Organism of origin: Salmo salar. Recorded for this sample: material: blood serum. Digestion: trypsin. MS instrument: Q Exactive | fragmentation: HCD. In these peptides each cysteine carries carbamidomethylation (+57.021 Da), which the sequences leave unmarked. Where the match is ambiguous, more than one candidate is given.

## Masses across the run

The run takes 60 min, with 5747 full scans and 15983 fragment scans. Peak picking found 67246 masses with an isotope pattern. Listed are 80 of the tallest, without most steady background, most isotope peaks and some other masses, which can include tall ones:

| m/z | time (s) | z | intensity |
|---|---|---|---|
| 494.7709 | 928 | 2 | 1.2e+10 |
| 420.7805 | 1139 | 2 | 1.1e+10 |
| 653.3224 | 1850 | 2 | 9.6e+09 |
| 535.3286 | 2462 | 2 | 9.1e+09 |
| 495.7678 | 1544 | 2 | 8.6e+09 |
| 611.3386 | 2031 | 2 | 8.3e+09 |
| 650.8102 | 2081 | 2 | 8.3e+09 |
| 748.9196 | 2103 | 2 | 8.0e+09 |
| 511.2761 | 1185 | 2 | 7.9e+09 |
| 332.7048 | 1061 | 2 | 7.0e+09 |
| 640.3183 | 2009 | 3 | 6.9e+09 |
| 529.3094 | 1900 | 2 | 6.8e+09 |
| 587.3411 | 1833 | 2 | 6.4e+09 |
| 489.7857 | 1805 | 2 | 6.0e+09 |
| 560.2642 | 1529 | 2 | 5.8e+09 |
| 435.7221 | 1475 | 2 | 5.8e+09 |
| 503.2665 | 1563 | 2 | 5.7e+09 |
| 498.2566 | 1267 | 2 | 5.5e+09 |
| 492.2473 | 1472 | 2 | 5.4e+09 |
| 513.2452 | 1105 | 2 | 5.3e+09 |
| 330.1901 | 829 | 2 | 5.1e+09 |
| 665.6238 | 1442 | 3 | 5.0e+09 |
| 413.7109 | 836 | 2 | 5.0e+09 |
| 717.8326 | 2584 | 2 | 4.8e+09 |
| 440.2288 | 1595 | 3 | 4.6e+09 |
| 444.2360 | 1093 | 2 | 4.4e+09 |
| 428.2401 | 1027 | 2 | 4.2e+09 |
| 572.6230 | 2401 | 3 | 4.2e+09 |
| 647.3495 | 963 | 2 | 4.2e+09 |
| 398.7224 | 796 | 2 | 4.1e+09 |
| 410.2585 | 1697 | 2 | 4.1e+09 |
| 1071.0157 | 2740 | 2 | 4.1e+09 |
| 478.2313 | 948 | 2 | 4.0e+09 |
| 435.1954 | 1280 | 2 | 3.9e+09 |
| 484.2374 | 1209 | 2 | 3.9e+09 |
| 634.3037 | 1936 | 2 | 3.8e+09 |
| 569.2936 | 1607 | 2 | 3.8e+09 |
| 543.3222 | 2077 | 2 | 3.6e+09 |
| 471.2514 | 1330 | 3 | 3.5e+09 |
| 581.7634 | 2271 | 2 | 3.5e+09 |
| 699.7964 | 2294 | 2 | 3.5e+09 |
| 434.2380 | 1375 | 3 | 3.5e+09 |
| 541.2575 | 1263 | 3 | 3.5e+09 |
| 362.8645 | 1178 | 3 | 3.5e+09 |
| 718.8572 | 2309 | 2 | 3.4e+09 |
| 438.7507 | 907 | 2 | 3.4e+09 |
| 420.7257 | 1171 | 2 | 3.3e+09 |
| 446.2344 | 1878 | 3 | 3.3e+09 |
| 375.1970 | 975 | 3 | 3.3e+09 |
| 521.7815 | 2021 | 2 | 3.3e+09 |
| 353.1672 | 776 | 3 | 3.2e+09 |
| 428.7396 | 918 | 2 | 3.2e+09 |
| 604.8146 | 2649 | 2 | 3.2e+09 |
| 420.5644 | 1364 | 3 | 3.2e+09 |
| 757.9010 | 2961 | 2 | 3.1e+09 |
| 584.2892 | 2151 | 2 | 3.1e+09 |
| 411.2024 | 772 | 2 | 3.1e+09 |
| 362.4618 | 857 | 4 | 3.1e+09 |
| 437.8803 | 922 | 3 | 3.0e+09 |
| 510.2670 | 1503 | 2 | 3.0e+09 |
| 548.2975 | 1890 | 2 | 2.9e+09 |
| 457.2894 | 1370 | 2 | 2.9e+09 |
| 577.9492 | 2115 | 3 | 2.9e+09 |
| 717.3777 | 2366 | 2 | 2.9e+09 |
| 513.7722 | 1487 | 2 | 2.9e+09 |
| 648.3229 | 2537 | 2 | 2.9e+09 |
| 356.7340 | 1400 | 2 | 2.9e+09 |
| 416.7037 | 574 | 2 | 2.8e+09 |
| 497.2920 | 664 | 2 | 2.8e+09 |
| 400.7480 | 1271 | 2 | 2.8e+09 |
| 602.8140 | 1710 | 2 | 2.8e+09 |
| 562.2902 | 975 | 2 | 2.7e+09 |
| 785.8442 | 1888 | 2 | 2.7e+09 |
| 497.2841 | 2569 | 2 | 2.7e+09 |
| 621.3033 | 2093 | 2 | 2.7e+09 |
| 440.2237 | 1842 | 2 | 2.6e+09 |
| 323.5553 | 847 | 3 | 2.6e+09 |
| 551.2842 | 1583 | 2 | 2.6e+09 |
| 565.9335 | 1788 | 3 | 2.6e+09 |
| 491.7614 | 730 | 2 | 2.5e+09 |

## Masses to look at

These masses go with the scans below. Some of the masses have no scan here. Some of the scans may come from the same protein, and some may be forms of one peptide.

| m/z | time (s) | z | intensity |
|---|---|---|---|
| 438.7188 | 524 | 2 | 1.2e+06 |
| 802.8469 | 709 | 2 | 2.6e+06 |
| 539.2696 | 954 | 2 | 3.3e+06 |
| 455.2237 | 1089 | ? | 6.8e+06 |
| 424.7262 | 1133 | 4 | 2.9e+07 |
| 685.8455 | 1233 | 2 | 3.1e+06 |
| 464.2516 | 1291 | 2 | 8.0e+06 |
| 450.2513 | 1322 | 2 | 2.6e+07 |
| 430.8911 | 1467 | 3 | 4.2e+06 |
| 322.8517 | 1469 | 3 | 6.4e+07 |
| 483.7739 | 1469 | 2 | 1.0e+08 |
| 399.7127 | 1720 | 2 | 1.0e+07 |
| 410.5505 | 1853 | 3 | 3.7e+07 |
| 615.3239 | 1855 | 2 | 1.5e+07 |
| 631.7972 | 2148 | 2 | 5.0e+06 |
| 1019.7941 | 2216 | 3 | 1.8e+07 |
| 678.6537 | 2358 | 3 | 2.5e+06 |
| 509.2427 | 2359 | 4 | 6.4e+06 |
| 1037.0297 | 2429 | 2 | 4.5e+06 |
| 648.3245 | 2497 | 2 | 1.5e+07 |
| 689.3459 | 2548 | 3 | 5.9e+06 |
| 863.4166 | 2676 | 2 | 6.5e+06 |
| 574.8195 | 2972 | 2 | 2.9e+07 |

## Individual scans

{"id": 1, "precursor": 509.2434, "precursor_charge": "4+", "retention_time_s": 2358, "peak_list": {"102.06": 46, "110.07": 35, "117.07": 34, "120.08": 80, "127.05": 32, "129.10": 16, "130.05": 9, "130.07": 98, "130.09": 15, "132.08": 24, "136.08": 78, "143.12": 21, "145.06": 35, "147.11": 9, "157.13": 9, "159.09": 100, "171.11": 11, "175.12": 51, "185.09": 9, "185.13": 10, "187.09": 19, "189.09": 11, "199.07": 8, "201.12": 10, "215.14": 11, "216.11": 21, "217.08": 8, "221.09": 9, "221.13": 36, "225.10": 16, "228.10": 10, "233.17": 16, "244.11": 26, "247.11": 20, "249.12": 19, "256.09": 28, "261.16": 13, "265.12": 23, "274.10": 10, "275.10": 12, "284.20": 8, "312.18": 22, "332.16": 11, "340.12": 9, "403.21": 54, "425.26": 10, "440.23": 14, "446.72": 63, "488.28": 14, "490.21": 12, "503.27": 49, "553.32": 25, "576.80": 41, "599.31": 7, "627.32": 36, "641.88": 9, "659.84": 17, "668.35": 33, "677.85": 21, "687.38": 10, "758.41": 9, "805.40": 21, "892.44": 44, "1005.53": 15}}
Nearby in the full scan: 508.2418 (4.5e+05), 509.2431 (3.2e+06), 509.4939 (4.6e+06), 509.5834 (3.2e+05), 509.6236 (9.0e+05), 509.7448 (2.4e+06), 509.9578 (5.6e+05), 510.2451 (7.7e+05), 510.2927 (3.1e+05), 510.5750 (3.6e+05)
Rank 1: GSEYGWTTFLSHDQLHR
Conf.: 99%
Source protein: Meprin A subunit (mep1a.2, A0A1S3MAL5)
Assigned peaks: imm. E at 102.06, imm. H at 110.07, a(2) at 117.07, imm. F at 120.08, b(2)-H2O at 127.05, imm. Y at 136.08, b(2) at 145.06, imm. W at 159.09, y(1) at 175.12, internal-SE-CO at 189.09, internal-SE-H2O at 199.07, internal-LS at 201.12, internal-GW-CO at 216.11, internal-SE at 217.08, internal-YG at 221.09, internal-TF-CO at 221.13, internal-SH at 225.10, internal-GW at 244.11, internal-TF at 249.12, b(3)-H2O at 256.09, b(3) at 274.10, y(2) at 312.18, internal-SHD at 340.12, y(6)++ at 403.21, y(3) at 425.26, y(7)++ at 446.72, y(8)++ at 503.27, y(4) at 553.32, y(9)++ at 576.80, y(10)++ at 627.32, y(5) at 668.35, y(11)++ at 677.85, y(6) at 805.40, y(7) at 892.44, y(8) at 1005.53

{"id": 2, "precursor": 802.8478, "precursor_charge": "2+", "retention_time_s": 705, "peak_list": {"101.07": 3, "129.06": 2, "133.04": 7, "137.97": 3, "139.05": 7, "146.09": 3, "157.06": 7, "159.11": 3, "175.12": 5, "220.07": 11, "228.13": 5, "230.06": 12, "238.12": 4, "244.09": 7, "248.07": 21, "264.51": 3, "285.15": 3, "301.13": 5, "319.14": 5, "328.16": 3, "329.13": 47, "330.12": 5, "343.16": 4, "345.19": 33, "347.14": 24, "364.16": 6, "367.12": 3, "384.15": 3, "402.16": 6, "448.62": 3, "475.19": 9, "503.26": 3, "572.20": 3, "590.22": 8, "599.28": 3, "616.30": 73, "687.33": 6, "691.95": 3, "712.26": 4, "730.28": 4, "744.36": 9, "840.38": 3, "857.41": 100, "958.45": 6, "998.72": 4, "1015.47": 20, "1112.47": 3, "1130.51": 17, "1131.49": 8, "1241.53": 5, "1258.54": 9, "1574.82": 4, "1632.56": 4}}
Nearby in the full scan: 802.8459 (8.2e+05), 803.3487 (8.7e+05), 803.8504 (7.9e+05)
Rank 1: CSVQDGTP(+15.99)GAP(+15.99)GTP(+15.99)GR
Conf.: 75%
Other possibilities: something unlisted 25%
Source protein: Complement C1q subcomponent subunit C (C1QC, B5X3K9), if the peptide is right
Assigned peaks: imm. Q at 101.07, internal-GA at 129.06, a(1) at 133.04, y(1) at 175.12, a(2) at 220.07, internal-VQ at 228.13, b(2)-H2O at 230.06, internal-QD at 244.09, b(2) at 248.07, a(3) at 319.14, y(3)-NH3 at 328.16, b(3)-H2O at 329.13, internal-VQD at 343.16, y(3) at 345.19, b(3) at 347.14, internal-QDGT at 402.16, b(4) at 475.19, y(5) at 503.26, b(5)-H2O at 572.20, b(5) at 590.22, y(6)-NH3 at 599.28, y(6) at 616.30, b(7)-H2O at 730.28, y(8) at 744.36, y(9)-NH3 at 840.38, y(9) at 857.41, y(10) at 958.45, y(11) at 1015.47, y(12) at 1130.51, y(13)-NH3 at 1241.53

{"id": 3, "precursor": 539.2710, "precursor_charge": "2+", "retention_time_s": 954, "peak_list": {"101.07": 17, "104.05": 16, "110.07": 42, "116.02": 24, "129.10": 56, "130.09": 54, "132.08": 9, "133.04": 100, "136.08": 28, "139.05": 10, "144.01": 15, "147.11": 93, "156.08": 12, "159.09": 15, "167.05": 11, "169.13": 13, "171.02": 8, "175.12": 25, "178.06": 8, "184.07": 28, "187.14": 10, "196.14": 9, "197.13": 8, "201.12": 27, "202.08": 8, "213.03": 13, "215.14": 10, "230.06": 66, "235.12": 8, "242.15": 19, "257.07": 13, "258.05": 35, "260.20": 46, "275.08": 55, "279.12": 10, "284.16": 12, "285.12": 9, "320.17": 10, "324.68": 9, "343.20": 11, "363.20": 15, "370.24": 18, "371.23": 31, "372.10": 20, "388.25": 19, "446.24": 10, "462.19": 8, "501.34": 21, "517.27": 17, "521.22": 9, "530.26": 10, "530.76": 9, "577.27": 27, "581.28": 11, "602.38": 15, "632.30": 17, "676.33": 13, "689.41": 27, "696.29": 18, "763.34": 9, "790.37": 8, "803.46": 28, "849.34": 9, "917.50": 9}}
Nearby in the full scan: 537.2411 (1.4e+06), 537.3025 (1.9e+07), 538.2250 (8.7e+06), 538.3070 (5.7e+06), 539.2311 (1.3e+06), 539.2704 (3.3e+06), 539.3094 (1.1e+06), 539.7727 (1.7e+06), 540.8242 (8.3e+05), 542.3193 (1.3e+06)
Rank 1: CNNSTLQIK
Conf.: 99%
Source protein: Adenylyl cyclase-associated protein (CAP1, B5X2E1)
Assigned peaks: imm. Q at 101.07, y(1)-H2O at 129.10, y(1)-NH3 at 130.09, a(1) at 133.04, y(1) at 147.11, internal-NS-H2O at 184.07, internal-TL-CO at 187.14, internal-TL-H2O at 197.13, internal-NS at 202.08, internal-TL at 215.14, internal-LQ at 242.15, b(2)-H2O at 257.07, b(2)-NH3 at 258.05, y(2) at 260.20, b(2) at 275.08, internal-TLQ at 343.20, y(3)-H2O at 370.24, y(3)-NH3 at 371.23, b(3)-NH3 at 372.10, y(3) at 388.25, y(4) at 501.34, precursor-H2O++ at 530.26, precursor-NH3++ at 530.76, y(5) at 602.38, y(6) at 689.41, y(7) at 803.46, y(8) at 917.50

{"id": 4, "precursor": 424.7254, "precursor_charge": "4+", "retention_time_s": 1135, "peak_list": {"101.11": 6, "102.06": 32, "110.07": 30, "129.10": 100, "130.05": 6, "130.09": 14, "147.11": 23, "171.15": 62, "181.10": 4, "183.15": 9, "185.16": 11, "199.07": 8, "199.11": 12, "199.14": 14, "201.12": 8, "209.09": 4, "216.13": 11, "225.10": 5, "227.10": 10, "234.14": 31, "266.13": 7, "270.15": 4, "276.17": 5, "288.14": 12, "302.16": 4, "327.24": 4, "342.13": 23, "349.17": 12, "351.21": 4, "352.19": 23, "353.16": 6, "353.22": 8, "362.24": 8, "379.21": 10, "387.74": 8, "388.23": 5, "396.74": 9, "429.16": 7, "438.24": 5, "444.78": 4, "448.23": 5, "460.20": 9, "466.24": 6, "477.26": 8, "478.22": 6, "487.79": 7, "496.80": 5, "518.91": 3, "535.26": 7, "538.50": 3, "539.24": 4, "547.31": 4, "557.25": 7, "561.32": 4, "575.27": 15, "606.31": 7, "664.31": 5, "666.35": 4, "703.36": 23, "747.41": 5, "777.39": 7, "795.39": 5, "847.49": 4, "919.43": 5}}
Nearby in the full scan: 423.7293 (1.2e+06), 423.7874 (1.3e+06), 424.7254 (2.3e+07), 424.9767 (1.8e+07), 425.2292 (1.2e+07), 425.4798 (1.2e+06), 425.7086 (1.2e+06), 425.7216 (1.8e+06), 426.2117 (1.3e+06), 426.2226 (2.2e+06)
Rank 1: KVVLGAHSLSEPEDSK
Conf.: 90%
Source protein: trypsin (LOC101448046, M4V2E4)
Assigned peaks: a(1) at 101.11, imm. E at 102.06, imm. H at 110.07, y(1)-H2O at 129.10, y(1)-NH3 at 130.09, y(1) at 147.11, y(2)-H2O at 216.13, y(2) at 234.14, internal-GAH at 266.13, y(5)++ at 288.14, b(3) at 327.24, internal-PED at 342.13, y(3) at 349.17, internal-GAHS at 353.16, b(7)++ at 353.22, internal-LGAH at 379.21, b(8)-H2O++ at 387.74, b(8)-NH3++ at 388.23, b(8)++ at 396.74, internal-PEDS at 429.16, y(4)-H2O at 460.20, y(4) at 478.22, b(10)-H2O++ at 487.79, b(10)++ at 496.80, y(5)-H2O at 557.25, b(11)++ at 561.32, y(5) at 575.27

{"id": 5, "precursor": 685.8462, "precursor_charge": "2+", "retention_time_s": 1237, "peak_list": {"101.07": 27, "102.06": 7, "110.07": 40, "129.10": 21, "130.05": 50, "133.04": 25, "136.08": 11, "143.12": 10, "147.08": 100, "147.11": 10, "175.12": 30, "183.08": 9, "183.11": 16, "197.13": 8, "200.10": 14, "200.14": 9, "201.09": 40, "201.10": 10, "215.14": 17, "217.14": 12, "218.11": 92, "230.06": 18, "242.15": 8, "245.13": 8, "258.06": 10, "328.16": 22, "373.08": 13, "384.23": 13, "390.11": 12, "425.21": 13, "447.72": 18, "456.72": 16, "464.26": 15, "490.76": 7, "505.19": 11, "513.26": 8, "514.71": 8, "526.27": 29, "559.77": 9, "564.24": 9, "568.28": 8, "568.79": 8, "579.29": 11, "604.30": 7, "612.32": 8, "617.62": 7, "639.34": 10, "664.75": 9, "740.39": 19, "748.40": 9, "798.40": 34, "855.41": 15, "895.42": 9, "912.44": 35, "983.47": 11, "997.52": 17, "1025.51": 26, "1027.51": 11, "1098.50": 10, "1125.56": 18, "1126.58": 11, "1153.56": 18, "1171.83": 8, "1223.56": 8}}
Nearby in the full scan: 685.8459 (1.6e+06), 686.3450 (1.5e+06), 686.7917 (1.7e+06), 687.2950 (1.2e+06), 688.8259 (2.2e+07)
Rank 1: QVRPMADNLQAQ
Conf.: 99%
Source protein: Type-4 ice-structuring protein LS-12 (AFP4, B9EPP5)
Assigned peaks: a(1) at 101.07, y(1)-NH3 at 130.05, y(1) at 147.08, y(2)-H2O at 200.10, a(2) at 200.14, y(2)-NH3 at 201.09, y(2) at 218.11, internal-LQ at 242.15, y(3)-H2O at 328.16, b(3) at 384.23, b(8)-H2O++ at 447.72, b(8)++ at 456.72, b(4)-NH3 at 464.26, b(9)++ at 513.26, b(10)-H2O++ at 568.28, b(10)-NH3++ at 568.79, b(11)-NH3++ at 604.30, b(5) at 612.32, b(7) at 798.40, b(8)-NH3 at 895.42, b(8) at 912.44, a(9) at 997.52, b(9) at 1025.51, y(10)-H2O at 1125.56, b(10) at 1153.56

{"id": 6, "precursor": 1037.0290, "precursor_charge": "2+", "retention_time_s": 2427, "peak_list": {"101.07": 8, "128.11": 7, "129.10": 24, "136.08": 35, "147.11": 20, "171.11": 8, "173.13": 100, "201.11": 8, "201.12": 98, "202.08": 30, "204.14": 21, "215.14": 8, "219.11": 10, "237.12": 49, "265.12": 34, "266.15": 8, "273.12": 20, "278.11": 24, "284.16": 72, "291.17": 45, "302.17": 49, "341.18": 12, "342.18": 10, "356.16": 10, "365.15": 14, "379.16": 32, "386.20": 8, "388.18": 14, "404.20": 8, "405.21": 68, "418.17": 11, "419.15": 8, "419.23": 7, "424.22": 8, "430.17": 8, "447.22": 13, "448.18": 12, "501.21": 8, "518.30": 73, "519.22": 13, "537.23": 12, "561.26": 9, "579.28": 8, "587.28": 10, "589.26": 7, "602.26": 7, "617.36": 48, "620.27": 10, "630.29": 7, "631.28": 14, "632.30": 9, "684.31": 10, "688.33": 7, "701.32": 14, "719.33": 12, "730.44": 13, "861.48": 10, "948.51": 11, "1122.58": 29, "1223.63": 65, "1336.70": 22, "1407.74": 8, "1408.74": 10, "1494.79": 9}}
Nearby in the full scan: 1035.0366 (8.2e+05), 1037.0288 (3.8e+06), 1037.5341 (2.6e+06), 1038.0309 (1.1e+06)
Rank 1: TVTYNSAITSSSMIVLNSGK
Conf.: 99%
Source protein: Complement C1q subcomponent subunit C (C1QC, B5X3K9)
Assigned peaks: y(1)-H2O at 129.10, imm. Y at 136.08, y(1) at 147.11, a(2) at 173.13, b(2) at 201.12, internal-NS at 202.08, y(2) at 204.14, internal-IT at 215.14, internal-TY-CO at 237.12, internal-TY at 265.12, internal-NSA at 273.12, internal-YN at 278.11, b(3)-H2O at 284.16, y(3) at 291.17, b(3) at 302.17, internal-YNS at 365.15, internal-TYN at 379.16, internal-NSAI at 386.20, y(4)-NH3 at 388.18, y(4) at 405.21, b(4)-H2O at 447.22, y(5) at 518.30, b(5)-H2O at 561.26, b(5) at 579.28, y(6) at 617.36, b(7)-H2O at 719.33, y(7) at 730.44, y(8) at 861.48, y(9) at 948.51, y(11) at 1122.58, y(12) at 1223.63, y(13) at 1336.70, y(14) at 1407.74, y(14) isotope at 1408.74, y(15) at 1494.79

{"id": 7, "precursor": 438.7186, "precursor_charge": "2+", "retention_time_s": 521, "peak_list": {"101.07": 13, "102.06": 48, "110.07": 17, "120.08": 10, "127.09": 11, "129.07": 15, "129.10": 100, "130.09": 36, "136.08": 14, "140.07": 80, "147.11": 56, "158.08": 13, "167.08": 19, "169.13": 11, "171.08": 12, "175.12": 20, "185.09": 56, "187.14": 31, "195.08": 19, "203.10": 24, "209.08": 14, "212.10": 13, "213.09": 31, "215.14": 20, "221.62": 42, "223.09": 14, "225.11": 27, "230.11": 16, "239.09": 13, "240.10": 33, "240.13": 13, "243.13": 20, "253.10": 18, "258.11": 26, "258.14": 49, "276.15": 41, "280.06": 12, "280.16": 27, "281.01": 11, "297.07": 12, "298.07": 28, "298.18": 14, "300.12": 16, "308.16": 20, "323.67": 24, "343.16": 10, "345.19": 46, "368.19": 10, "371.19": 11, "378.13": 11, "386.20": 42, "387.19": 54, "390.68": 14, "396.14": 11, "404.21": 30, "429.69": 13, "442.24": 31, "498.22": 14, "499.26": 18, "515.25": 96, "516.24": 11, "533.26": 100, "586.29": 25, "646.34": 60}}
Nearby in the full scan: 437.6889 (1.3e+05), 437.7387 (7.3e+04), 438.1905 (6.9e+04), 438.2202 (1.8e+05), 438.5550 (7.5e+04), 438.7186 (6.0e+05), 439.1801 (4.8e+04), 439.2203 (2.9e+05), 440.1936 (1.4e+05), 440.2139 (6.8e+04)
Rank 1: ETIEQEK
Conf.: 45%
Other possibilities: ETLEQEK 45%
I/L variants: identical fragment masses.
Source protein: a variant or close relative of Thymosin beta (TYB12, B9EPL4)
Assigned peaks (best match): imm. Q at 101.07, a(1) at 102.06, y(1)-H2O at 129.10, y(1)-NH3 at 130.09, y(1) at 147.11, a(2) at 203.10, b(2)-H2O at 213.09, y(2)-H2O at 258.14, y(2) at 276.15, y(5)++ at 323.67, internal-IEQ at 371.19, y(3)-H2O at 386.20, y(3)-NH3 at 387.19, y(3) at 404.21, y(4)-H2O at 515.25, y(4) at 533.26, y(5) at 646.34

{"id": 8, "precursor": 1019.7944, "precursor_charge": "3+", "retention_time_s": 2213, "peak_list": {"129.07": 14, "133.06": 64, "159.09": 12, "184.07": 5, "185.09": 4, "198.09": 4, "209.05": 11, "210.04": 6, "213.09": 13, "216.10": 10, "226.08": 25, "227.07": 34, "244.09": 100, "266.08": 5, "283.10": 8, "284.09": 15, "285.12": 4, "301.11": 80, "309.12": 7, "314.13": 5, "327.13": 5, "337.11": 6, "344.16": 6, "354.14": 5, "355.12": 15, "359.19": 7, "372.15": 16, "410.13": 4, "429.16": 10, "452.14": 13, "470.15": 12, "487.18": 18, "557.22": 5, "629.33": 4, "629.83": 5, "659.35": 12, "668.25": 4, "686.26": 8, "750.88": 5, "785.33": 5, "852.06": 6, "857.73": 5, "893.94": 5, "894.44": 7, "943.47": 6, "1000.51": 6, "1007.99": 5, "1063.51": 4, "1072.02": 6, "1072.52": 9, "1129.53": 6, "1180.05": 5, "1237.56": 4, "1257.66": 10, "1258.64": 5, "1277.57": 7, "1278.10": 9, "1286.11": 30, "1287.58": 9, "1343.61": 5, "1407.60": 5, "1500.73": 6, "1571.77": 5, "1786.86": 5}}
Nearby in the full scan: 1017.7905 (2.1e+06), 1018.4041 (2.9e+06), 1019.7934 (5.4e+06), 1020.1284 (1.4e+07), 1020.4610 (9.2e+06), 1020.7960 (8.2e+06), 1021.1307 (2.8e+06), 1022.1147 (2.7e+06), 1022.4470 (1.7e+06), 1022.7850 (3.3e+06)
Rank 1: DQGADPDTDQEVNTAGWGSLNNLGSRPDK
Conf.: 99%
Source protein: trypsin (LOC101448046, M4V2E4)
Assigned peaks: internal-GA at 129.07, imm. W at 159.09, internal-DP-CO at 185.09, internal-DP at 213.09, a(2) at 216.10, b(2)-H2O at 226.08, b(2)-NH3 at 227.07, b(2) at 244.09, b(3)-H2O at 283.10, b(3)-NH3 at 284.09, b(3) at 301.11, internal-PDT at 314.13, a(4) at 344.16, b(4)-H2O at 354.14, b(4)-NH3 at 355.12, y(3) at 359.19, b(4) at 372.15, internal-DPDT at 429.16, b(5)-NH3 at 470.15, b(5) at 487.18, internal-PDTDQ at 557.22, y(12)++ at 629.33, y(12)++ isotope at 629.83, y(6) at 659.35, internal-PDTDQE at 686.26, y(14)++ at 750.88, y(17)++ at 893.94, y(17)++ isotope at 894.44, y(18)++ at 943.47, y(9) at 1000.51, y(19)++ at 1007.99, y(20)-NH3++ at 1063.51, y(20)++ at 1072.02, y(20)++ isotope at 1072.52, y(21)++ at 1129.53, y(22)++ at 1180.05, y(23)++ at 1237.56, y(12) at 1257.66, y(24)-NH3++ at 1277.57, y(24)++ at 1286.11, y(25)++ at 1343.61, y(14) at 1500.73, y(15) at 1571.77, y(17) at 1786.86

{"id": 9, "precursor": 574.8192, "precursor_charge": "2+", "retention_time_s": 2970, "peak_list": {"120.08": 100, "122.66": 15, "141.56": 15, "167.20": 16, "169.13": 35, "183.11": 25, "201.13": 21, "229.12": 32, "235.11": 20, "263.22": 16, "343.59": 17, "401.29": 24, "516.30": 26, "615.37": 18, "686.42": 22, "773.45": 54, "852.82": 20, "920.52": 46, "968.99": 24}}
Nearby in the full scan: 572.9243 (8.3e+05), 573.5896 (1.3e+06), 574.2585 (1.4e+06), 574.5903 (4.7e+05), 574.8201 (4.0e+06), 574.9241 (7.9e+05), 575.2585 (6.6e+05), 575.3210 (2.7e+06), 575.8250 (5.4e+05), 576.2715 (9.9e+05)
Rank 1: LDFSAVDLLR
Conf.: 99%
Source protein: Meprin A subunit (mep1a.2, A0A1S3MAL5)
Assigned peaks: imm. F at 120.08, a(2) at 201.13, b(2) at 229.12, internal-FS at 235.11, y(3) at 401.29, y(5) at 615.37, y(6) at 686.42, y(7) at 773.45, y(8) at 920.52

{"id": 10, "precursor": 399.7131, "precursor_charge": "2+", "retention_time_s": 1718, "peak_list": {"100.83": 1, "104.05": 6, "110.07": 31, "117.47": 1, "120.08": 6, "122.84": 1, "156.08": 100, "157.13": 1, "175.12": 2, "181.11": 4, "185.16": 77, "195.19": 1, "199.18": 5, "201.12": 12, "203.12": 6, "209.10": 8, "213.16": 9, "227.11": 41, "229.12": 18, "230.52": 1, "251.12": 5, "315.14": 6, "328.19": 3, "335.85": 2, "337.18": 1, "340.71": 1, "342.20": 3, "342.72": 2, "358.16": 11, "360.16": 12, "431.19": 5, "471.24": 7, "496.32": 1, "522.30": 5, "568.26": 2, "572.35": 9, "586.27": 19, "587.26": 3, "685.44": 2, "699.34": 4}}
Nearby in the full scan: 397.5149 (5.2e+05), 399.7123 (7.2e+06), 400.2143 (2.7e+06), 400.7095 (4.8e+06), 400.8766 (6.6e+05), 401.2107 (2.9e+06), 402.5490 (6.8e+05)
Rank 1: VIDLMAH
Conf.: 99%
Source protein: Glyceraldehyde-3-phosphate dehydrogenase (B5DGR2)
Assigned peaks: imm. M at 104.05, imm. H at 110.07, y(1) at 156.08, a(2) at 185.16, internal-ID-CO at 201.12, y(2)-H2O at 209.10, b(2) at 213.16, y(2) at 227.11, internal-ID at 229.12, b(3) at 328.19, internal-IDL at 342.20, y(3) at 358.16, internal-DLM at 360.16, internal-DLMA at 431.19, y(4) at 471.24, y(5)-H2O at 568.26, y(5) at 586.27, y(6) at 699.34

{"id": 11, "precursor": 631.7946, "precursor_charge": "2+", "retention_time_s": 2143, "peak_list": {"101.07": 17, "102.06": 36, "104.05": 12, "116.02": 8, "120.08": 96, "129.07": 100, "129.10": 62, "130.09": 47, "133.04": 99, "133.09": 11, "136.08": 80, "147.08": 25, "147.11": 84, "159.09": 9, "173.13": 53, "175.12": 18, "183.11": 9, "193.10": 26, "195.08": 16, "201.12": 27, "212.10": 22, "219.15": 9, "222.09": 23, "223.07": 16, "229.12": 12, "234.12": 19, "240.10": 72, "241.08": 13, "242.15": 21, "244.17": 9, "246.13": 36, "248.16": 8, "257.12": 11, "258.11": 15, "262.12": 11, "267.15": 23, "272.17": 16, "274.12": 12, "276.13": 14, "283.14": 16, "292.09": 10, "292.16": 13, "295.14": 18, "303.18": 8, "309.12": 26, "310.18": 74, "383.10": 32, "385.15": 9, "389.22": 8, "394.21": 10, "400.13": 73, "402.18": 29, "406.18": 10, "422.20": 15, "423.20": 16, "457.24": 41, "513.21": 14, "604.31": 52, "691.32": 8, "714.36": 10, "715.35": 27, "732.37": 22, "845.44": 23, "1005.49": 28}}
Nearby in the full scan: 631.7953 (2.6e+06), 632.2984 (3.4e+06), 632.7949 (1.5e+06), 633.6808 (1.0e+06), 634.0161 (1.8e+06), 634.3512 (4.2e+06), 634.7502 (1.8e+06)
Rank 1: EQCLQFFYK
Conf.: 99%
Source protein: Meprin A subunit (mep1a.2, A0A1S3MAL5)
Assigned peaks: imm. Q at 101.07, a(1) at 102.06, imm. F at 120.08, y(1)-H2O at 129.10, y(1)-NH3 at 130.09, imm. C(cam) at 133.04, imm. Y at 136.08, y(1) at 147.11, b(2)-H2O at 240.10, b(2)-NH3 at 241.08, internal-LQ at 242.15, internal-CL-CO at 246.13, b(2) at 258.11, internal-FF-CO at 267.15, internal-CL at 274.12, internal-QF at 276.13, y(2)-H2O at 292.16, internal-FF at 295.14, y(2) at 310.18, internal-LQF at 389.22, b(3)-H2O at 400.13, internal-QCL at 402.18, internal-QFF at 423.20, y(3) at 457.24, b(4)-H2O at 513.21, y(4) at 604.31, y(5)-NH3 at 715.35, y(5) at 732.37, y(6) at 845.44, y(7) at 1005.49

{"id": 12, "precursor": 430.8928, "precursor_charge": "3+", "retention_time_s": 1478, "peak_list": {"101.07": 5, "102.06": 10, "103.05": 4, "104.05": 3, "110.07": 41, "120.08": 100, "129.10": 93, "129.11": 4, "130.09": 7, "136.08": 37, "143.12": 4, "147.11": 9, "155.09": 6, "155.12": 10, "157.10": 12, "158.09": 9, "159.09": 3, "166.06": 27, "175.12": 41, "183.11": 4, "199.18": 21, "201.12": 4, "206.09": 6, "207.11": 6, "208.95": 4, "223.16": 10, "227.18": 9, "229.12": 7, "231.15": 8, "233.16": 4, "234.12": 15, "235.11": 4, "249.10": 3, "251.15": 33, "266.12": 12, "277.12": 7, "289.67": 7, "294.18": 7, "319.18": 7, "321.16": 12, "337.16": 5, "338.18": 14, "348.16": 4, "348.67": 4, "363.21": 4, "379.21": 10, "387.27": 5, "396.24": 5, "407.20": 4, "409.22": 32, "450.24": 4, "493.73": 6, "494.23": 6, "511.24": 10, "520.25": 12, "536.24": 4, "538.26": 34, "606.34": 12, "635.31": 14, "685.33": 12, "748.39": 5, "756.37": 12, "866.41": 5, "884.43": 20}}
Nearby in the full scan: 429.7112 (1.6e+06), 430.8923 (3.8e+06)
Rank 1: GVIHQAFEAYR
Conf.: 99%
Source protein: Meprin A subunit (mep1a.2, A0A1S3MAL5)
Assigned peaks: imm. Q at 101.07, imm. E at 102.06, imm. H at 110.07, imm. F at 120.08, a(2) at 129.10, imm. R at 129.11, imm. Y at 136.08, b(2) at 157.10, y(1)-NH3 at 158.09, y(1) at 175.12, internal-AY-CO at 207.11, internal-IH-CO at 223.16, internal-AY at 235.11, internal-IH at 251.15, internal-HQ at 266.12, internal-FE at 277.12, y(2)-NH3 at 321.16, internal-HQA at 337.16, y(2) at 338.18, internal-AFE at 348.16, internal-IHQ at 379.21, y(3) at 409.22, internal-IHQA at 450.24, y(8)++ at 511.24, y(4)-H2O at 520.25, y(4) at 538.26, b(6) at 606.34, y(5) at 685.33, y(6) at 756.37, y(7)-H2O at 866.41, y(7) at 884.43

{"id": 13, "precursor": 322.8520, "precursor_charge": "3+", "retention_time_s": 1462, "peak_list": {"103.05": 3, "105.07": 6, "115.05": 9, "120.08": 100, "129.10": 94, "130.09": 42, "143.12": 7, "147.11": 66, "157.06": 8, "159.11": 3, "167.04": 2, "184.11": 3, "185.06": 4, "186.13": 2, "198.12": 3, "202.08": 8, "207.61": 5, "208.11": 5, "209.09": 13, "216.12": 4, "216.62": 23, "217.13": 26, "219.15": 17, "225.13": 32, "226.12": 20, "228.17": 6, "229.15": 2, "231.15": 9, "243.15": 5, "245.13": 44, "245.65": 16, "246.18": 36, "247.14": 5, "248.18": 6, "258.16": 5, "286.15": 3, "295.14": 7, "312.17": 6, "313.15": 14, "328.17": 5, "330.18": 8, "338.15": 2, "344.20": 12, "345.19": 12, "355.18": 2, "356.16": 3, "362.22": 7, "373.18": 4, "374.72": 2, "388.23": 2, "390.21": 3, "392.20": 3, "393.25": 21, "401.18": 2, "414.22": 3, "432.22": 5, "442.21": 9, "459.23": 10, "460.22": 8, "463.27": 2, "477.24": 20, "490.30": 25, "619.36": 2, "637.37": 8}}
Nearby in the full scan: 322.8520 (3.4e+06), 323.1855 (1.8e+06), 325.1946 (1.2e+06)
Rank 1: SNKFPFVK
Conf.: 99%
Source protein: Plasma protease C1 inhibitor isoform X1 (LOC106609962, A0ABM3F5N5)
Assigned peaks: imm. F at 120.08, y(1)-H2O at 129.10, y(1)-NH3 at 130.09, y(1) at 147.11, b(2)-NH3 at 185.06, b(2) at 202.08, internal-FP-CO at 217.13, internal-FV-CO at 219.15, y(2)-H2O at 228.17, y(2)-NH3 at 229.15, internal-NK at 243.15, internal-FP at 245.13, y(4)++ at 245.65, y(2) at 246.18, internal-FV at 247.14, b(3)-H2O at 312.17, b(3)-NH3 at 313.15, b(3) at 330.18, internal-PFV at 344.20, y(6)-NH3++ at 374.72, internal-NKF at 390.21, internal-FPF at 392.20, y(3) at 393.25, b(4)-H2O at 459.23, b(4)-NH3 at 460.22, b(4) at 477.24, y(4) at 490.30, y(5) at 637.37

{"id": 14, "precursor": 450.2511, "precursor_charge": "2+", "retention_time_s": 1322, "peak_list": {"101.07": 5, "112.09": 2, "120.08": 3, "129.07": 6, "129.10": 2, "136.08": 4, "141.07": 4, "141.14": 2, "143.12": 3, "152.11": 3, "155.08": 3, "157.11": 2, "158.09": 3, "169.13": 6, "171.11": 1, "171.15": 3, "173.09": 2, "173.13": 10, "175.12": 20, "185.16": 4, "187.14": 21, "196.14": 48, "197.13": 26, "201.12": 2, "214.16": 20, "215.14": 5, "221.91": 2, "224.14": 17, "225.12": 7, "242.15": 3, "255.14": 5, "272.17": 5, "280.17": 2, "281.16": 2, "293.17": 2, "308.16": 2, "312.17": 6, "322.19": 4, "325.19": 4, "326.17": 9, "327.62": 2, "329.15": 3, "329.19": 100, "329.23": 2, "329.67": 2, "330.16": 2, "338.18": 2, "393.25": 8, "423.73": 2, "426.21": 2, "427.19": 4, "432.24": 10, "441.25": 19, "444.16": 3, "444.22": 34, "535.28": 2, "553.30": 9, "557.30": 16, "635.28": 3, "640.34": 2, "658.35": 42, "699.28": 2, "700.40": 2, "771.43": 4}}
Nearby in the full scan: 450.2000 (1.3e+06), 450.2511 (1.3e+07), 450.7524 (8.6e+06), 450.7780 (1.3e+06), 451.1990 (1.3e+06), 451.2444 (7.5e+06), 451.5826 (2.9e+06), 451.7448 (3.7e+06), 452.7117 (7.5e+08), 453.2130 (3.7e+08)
Rank 1: QLTLDGPR
Conf.: 99%
Source protein: C4b-binding protein alpha chain-like isoform X1 (LOC106612146, A0ABM3FA09)
Assigned peaks: a(1) at 101.07, imm. R-NH3 at 112.09, internal-GP at 155.08, y(1)-H2O at 157.11, y(1)-NH3 at 158.09, y(1) at 175.12, internal-LT-CO at 187.14, internal-LT-H2O at 197.13, a(2) at 214.16, internal-LT at 215.14, b(2)-H2O at 224.14, b(2)-NH3 at 225.12, b(2) at 242.15, y(2)-NH3 at 255.14, y(2) at 272.17, y(3)-NH3 at 312.17, b(3)-H2O at 325.19, b(3)-NH3 at 326.17, y(3) at 329.19, y(4)-H2O at 426.21, y(4)-NH3 at 427.19, precursor-H2O++ at 441.25, y(4) at 444.22, b(5)-H2O at 553.30, y(5) at 557.30, y(6)-H2O at 640.34, y(6) at 658.35, y(7) at 771.43

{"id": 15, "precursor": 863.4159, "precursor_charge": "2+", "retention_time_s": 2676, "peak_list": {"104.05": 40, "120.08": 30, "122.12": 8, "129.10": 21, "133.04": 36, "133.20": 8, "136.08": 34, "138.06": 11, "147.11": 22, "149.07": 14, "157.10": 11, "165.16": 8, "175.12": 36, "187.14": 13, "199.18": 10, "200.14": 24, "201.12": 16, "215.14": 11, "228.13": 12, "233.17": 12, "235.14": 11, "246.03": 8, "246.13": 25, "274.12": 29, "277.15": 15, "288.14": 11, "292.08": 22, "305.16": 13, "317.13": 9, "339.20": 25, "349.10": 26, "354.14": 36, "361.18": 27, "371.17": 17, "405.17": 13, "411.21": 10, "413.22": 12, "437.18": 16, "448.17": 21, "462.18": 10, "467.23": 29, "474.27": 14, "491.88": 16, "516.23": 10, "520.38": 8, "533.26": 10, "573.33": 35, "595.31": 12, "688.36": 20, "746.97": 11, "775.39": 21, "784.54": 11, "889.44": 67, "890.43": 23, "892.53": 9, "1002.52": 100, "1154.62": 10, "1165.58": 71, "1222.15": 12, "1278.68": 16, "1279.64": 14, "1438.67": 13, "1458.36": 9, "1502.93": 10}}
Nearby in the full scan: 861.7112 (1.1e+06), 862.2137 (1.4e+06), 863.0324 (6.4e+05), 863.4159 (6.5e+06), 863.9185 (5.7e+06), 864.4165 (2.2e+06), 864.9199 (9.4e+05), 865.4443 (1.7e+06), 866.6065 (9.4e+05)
Rank 1: VGMCLYLNSDVLGER
Conf.: 99%
Source protein: Complement C1q subcomponent subunit C (C1QC, B5X3K9)
Assigned peaks: imm. M at 104.05, a(2) at 129.10, imm. C(cam) at 133.04, imm. Y at 136.08, b(2) at 157.10, y(1) at 175.12, internal-LN-CO at 200.14, internal-LN at 228.13, internal-CL-CO at 246.13, internal-CL at 274.12, internal-LY at 277.15, b(3) at 288.14, internal-MC at 292.08, internal-GMC at 349.10, y(3) at 361.18, internal-CLY at 437.18, b(4) at 448.17, internal-GMCL at 462.18, y(4) at 474.27, y(5) at 573.33, y(6) at 688.36, y(7) at 775.39, y(8) at 889.44, y(9) at 1002.52, y(10) at 1165.58, y(11) at 1278.68

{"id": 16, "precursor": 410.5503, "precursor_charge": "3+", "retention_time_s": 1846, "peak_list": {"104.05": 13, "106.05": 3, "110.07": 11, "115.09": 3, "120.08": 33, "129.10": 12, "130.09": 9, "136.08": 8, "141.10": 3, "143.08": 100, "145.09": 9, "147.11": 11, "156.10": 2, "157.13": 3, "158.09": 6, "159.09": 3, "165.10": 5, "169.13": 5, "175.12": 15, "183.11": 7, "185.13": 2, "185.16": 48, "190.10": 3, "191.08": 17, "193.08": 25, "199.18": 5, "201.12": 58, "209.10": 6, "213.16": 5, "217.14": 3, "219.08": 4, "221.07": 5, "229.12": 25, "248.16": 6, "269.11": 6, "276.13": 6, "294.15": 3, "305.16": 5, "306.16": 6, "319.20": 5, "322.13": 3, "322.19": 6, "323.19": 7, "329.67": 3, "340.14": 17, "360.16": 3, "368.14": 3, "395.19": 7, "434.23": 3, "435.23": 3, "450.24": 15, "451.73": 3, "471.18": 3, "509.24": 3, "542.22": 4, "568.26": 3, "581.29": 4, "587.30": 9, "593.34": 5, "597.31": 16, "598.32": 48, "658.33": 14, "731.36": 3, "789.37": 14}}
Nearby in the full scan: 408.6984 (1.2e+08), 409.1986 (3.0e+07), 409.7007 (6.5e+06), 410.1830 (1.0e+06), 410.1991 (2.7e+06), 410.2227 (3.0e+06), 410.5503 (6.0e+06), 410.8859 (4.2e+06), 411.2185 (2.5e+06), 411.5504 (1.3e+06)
Against scan 10, the neutral mass is about 431.22 Da heavier. The peaks in common include scan 10's b(2). Moved by the same mass: scan 10's y(1) to 587.30 (y(5) here), y(2) to 658.33 (y(6) here), y(3) to 789.37 (y(7) here).
Rank 1: VIDLMAHMATK
Conf.: 99%
Source protein: Glyceraldehyde-3-phosphate dehydrogenase (B5DGR2)
Assigned peaks: imm. M at 104.05, imm. H at 110.07, y(1)-H2O at 129.10, y(1)-NH3 at 130.09, y(1) at 147.11, a(2) at 185.16, b(2) at 213.16, y(2) at 248.16, y(5)++ at 294.15, y(3) at 319.20, y(6)++ at 329.67, internal-MAH at 340.14, internal-DLM at 360.16, y(7)++ at 395.19, y(4) at 450.24, y(8)++ at 451.73, internal-MAHM at 471.18, y(9)++ at 509.24, y(5) at 587.30, y(6) at 658.33, y(7) at 789.37

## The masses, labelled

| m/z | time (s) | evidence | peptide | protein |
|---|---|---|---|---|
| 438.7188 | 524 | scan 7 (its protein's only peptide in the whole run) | ETIEQEK (I or L uncertain) | a variant or close relative of TYB12 (rests on one peptide) |
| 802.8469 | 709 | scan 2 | CSVQDGTP(+15.99)GAP(+15.99)GTP(+15.99)GR (uncertain) | C1QC, if the peptide is right |
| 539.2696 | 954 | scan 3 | CNNSTLQIK | CAP1 |
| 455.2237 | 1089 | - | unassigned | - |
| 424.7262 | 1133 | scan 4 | KVVLGAHSLSEPEDSK | trypsin (M4V2E4) |
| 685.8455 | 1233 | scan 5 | QVRPMADNLQAQ | AFP4 |
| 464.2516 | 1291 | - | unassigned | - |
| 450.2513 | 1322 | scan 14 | QLTLDGPR | C4b-binding protein alpha chain-like isoform X1 (A0ABM3FA09) |
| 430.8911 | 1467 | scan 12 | GVIHQAFEAYR | mep1a.2 |
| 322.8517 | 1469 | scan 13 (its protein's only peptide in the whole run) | SNKFPFVK | Plasma protease C1 inhibitor isoform X1 (A0ABM3F5N5) (rests on one peptide) |
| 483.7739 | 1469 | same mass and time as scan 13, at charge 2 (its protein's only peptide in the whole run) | SNKFPFVK | Plasma protease C1 inhibitor isoform X1 (A0ABM3F5N5) (rests on one peptide) |
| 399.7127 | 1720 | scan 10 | VIDLMAH | Glyceraldehyde-3-phosphate dehydrogenase (B5DGR2) |
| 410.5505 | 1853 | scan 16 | VIDLMAHMATK | Glyceraldehyde-3-phosphate dehydrogenase (B5DGR2) |
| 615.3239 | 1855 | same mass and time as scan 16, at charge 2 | VIDLMAHMATK | Glyceraldehyde-3-phosphate dehydrogenase (B5DGR2) |
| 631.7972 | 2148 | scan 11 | EQCLQFFYK | mep1a.2 |
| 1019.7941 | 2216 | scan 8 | DQGADPDTDQEVNTAGWGSLNNLGSRPDK | trypsin (M4V2E4) |
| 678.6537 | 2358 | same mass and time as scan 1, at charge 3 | GSEYGWTTFLSHDQLHR | mep1a.2 |
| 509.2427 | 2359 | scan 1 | GSEYGWTTFLSHDQLHR | mep1a.2 |
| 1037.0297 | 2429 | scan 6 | TVTYNSAITSSSMIVLNSGK | C1QC |
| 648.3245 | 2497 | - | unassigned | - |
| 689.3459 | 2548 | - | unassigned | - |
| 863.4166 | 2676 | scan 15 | VGMCLYLNSDVLGER | C1QC |
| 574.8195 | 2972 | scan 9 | LDFSAVDLLR | mep1a.2 |

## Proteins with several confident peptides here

- Scans 1, 9, 11 and 12: 4 peptides of Meprin A subunit (mep1a.2, A0A1S3MAL5). These scans cover residues 92-102, 242-251, 339-347 and 556-572 of its 709 residues.
- Scans 4 and 8: 2 peptides of trypsin (LOC101448046, M4V2E4). These scans cover residues 41-56 and 102-130 of its 219 residues.
- Scans 6 and 15: 2 peptides of Complement C1q subcomponent subunit C (C1QC, B5X3K9). These scans cover residues 131-150 and 169-183 of its 247 residues. Scan 2 may belong here too.
- Scans 10 and 16: 2 peptides of Glyceraldehyde-3-phosphate dehydrogenase (B5DGR2). These scans cover residues 323-333 of its 334 residues.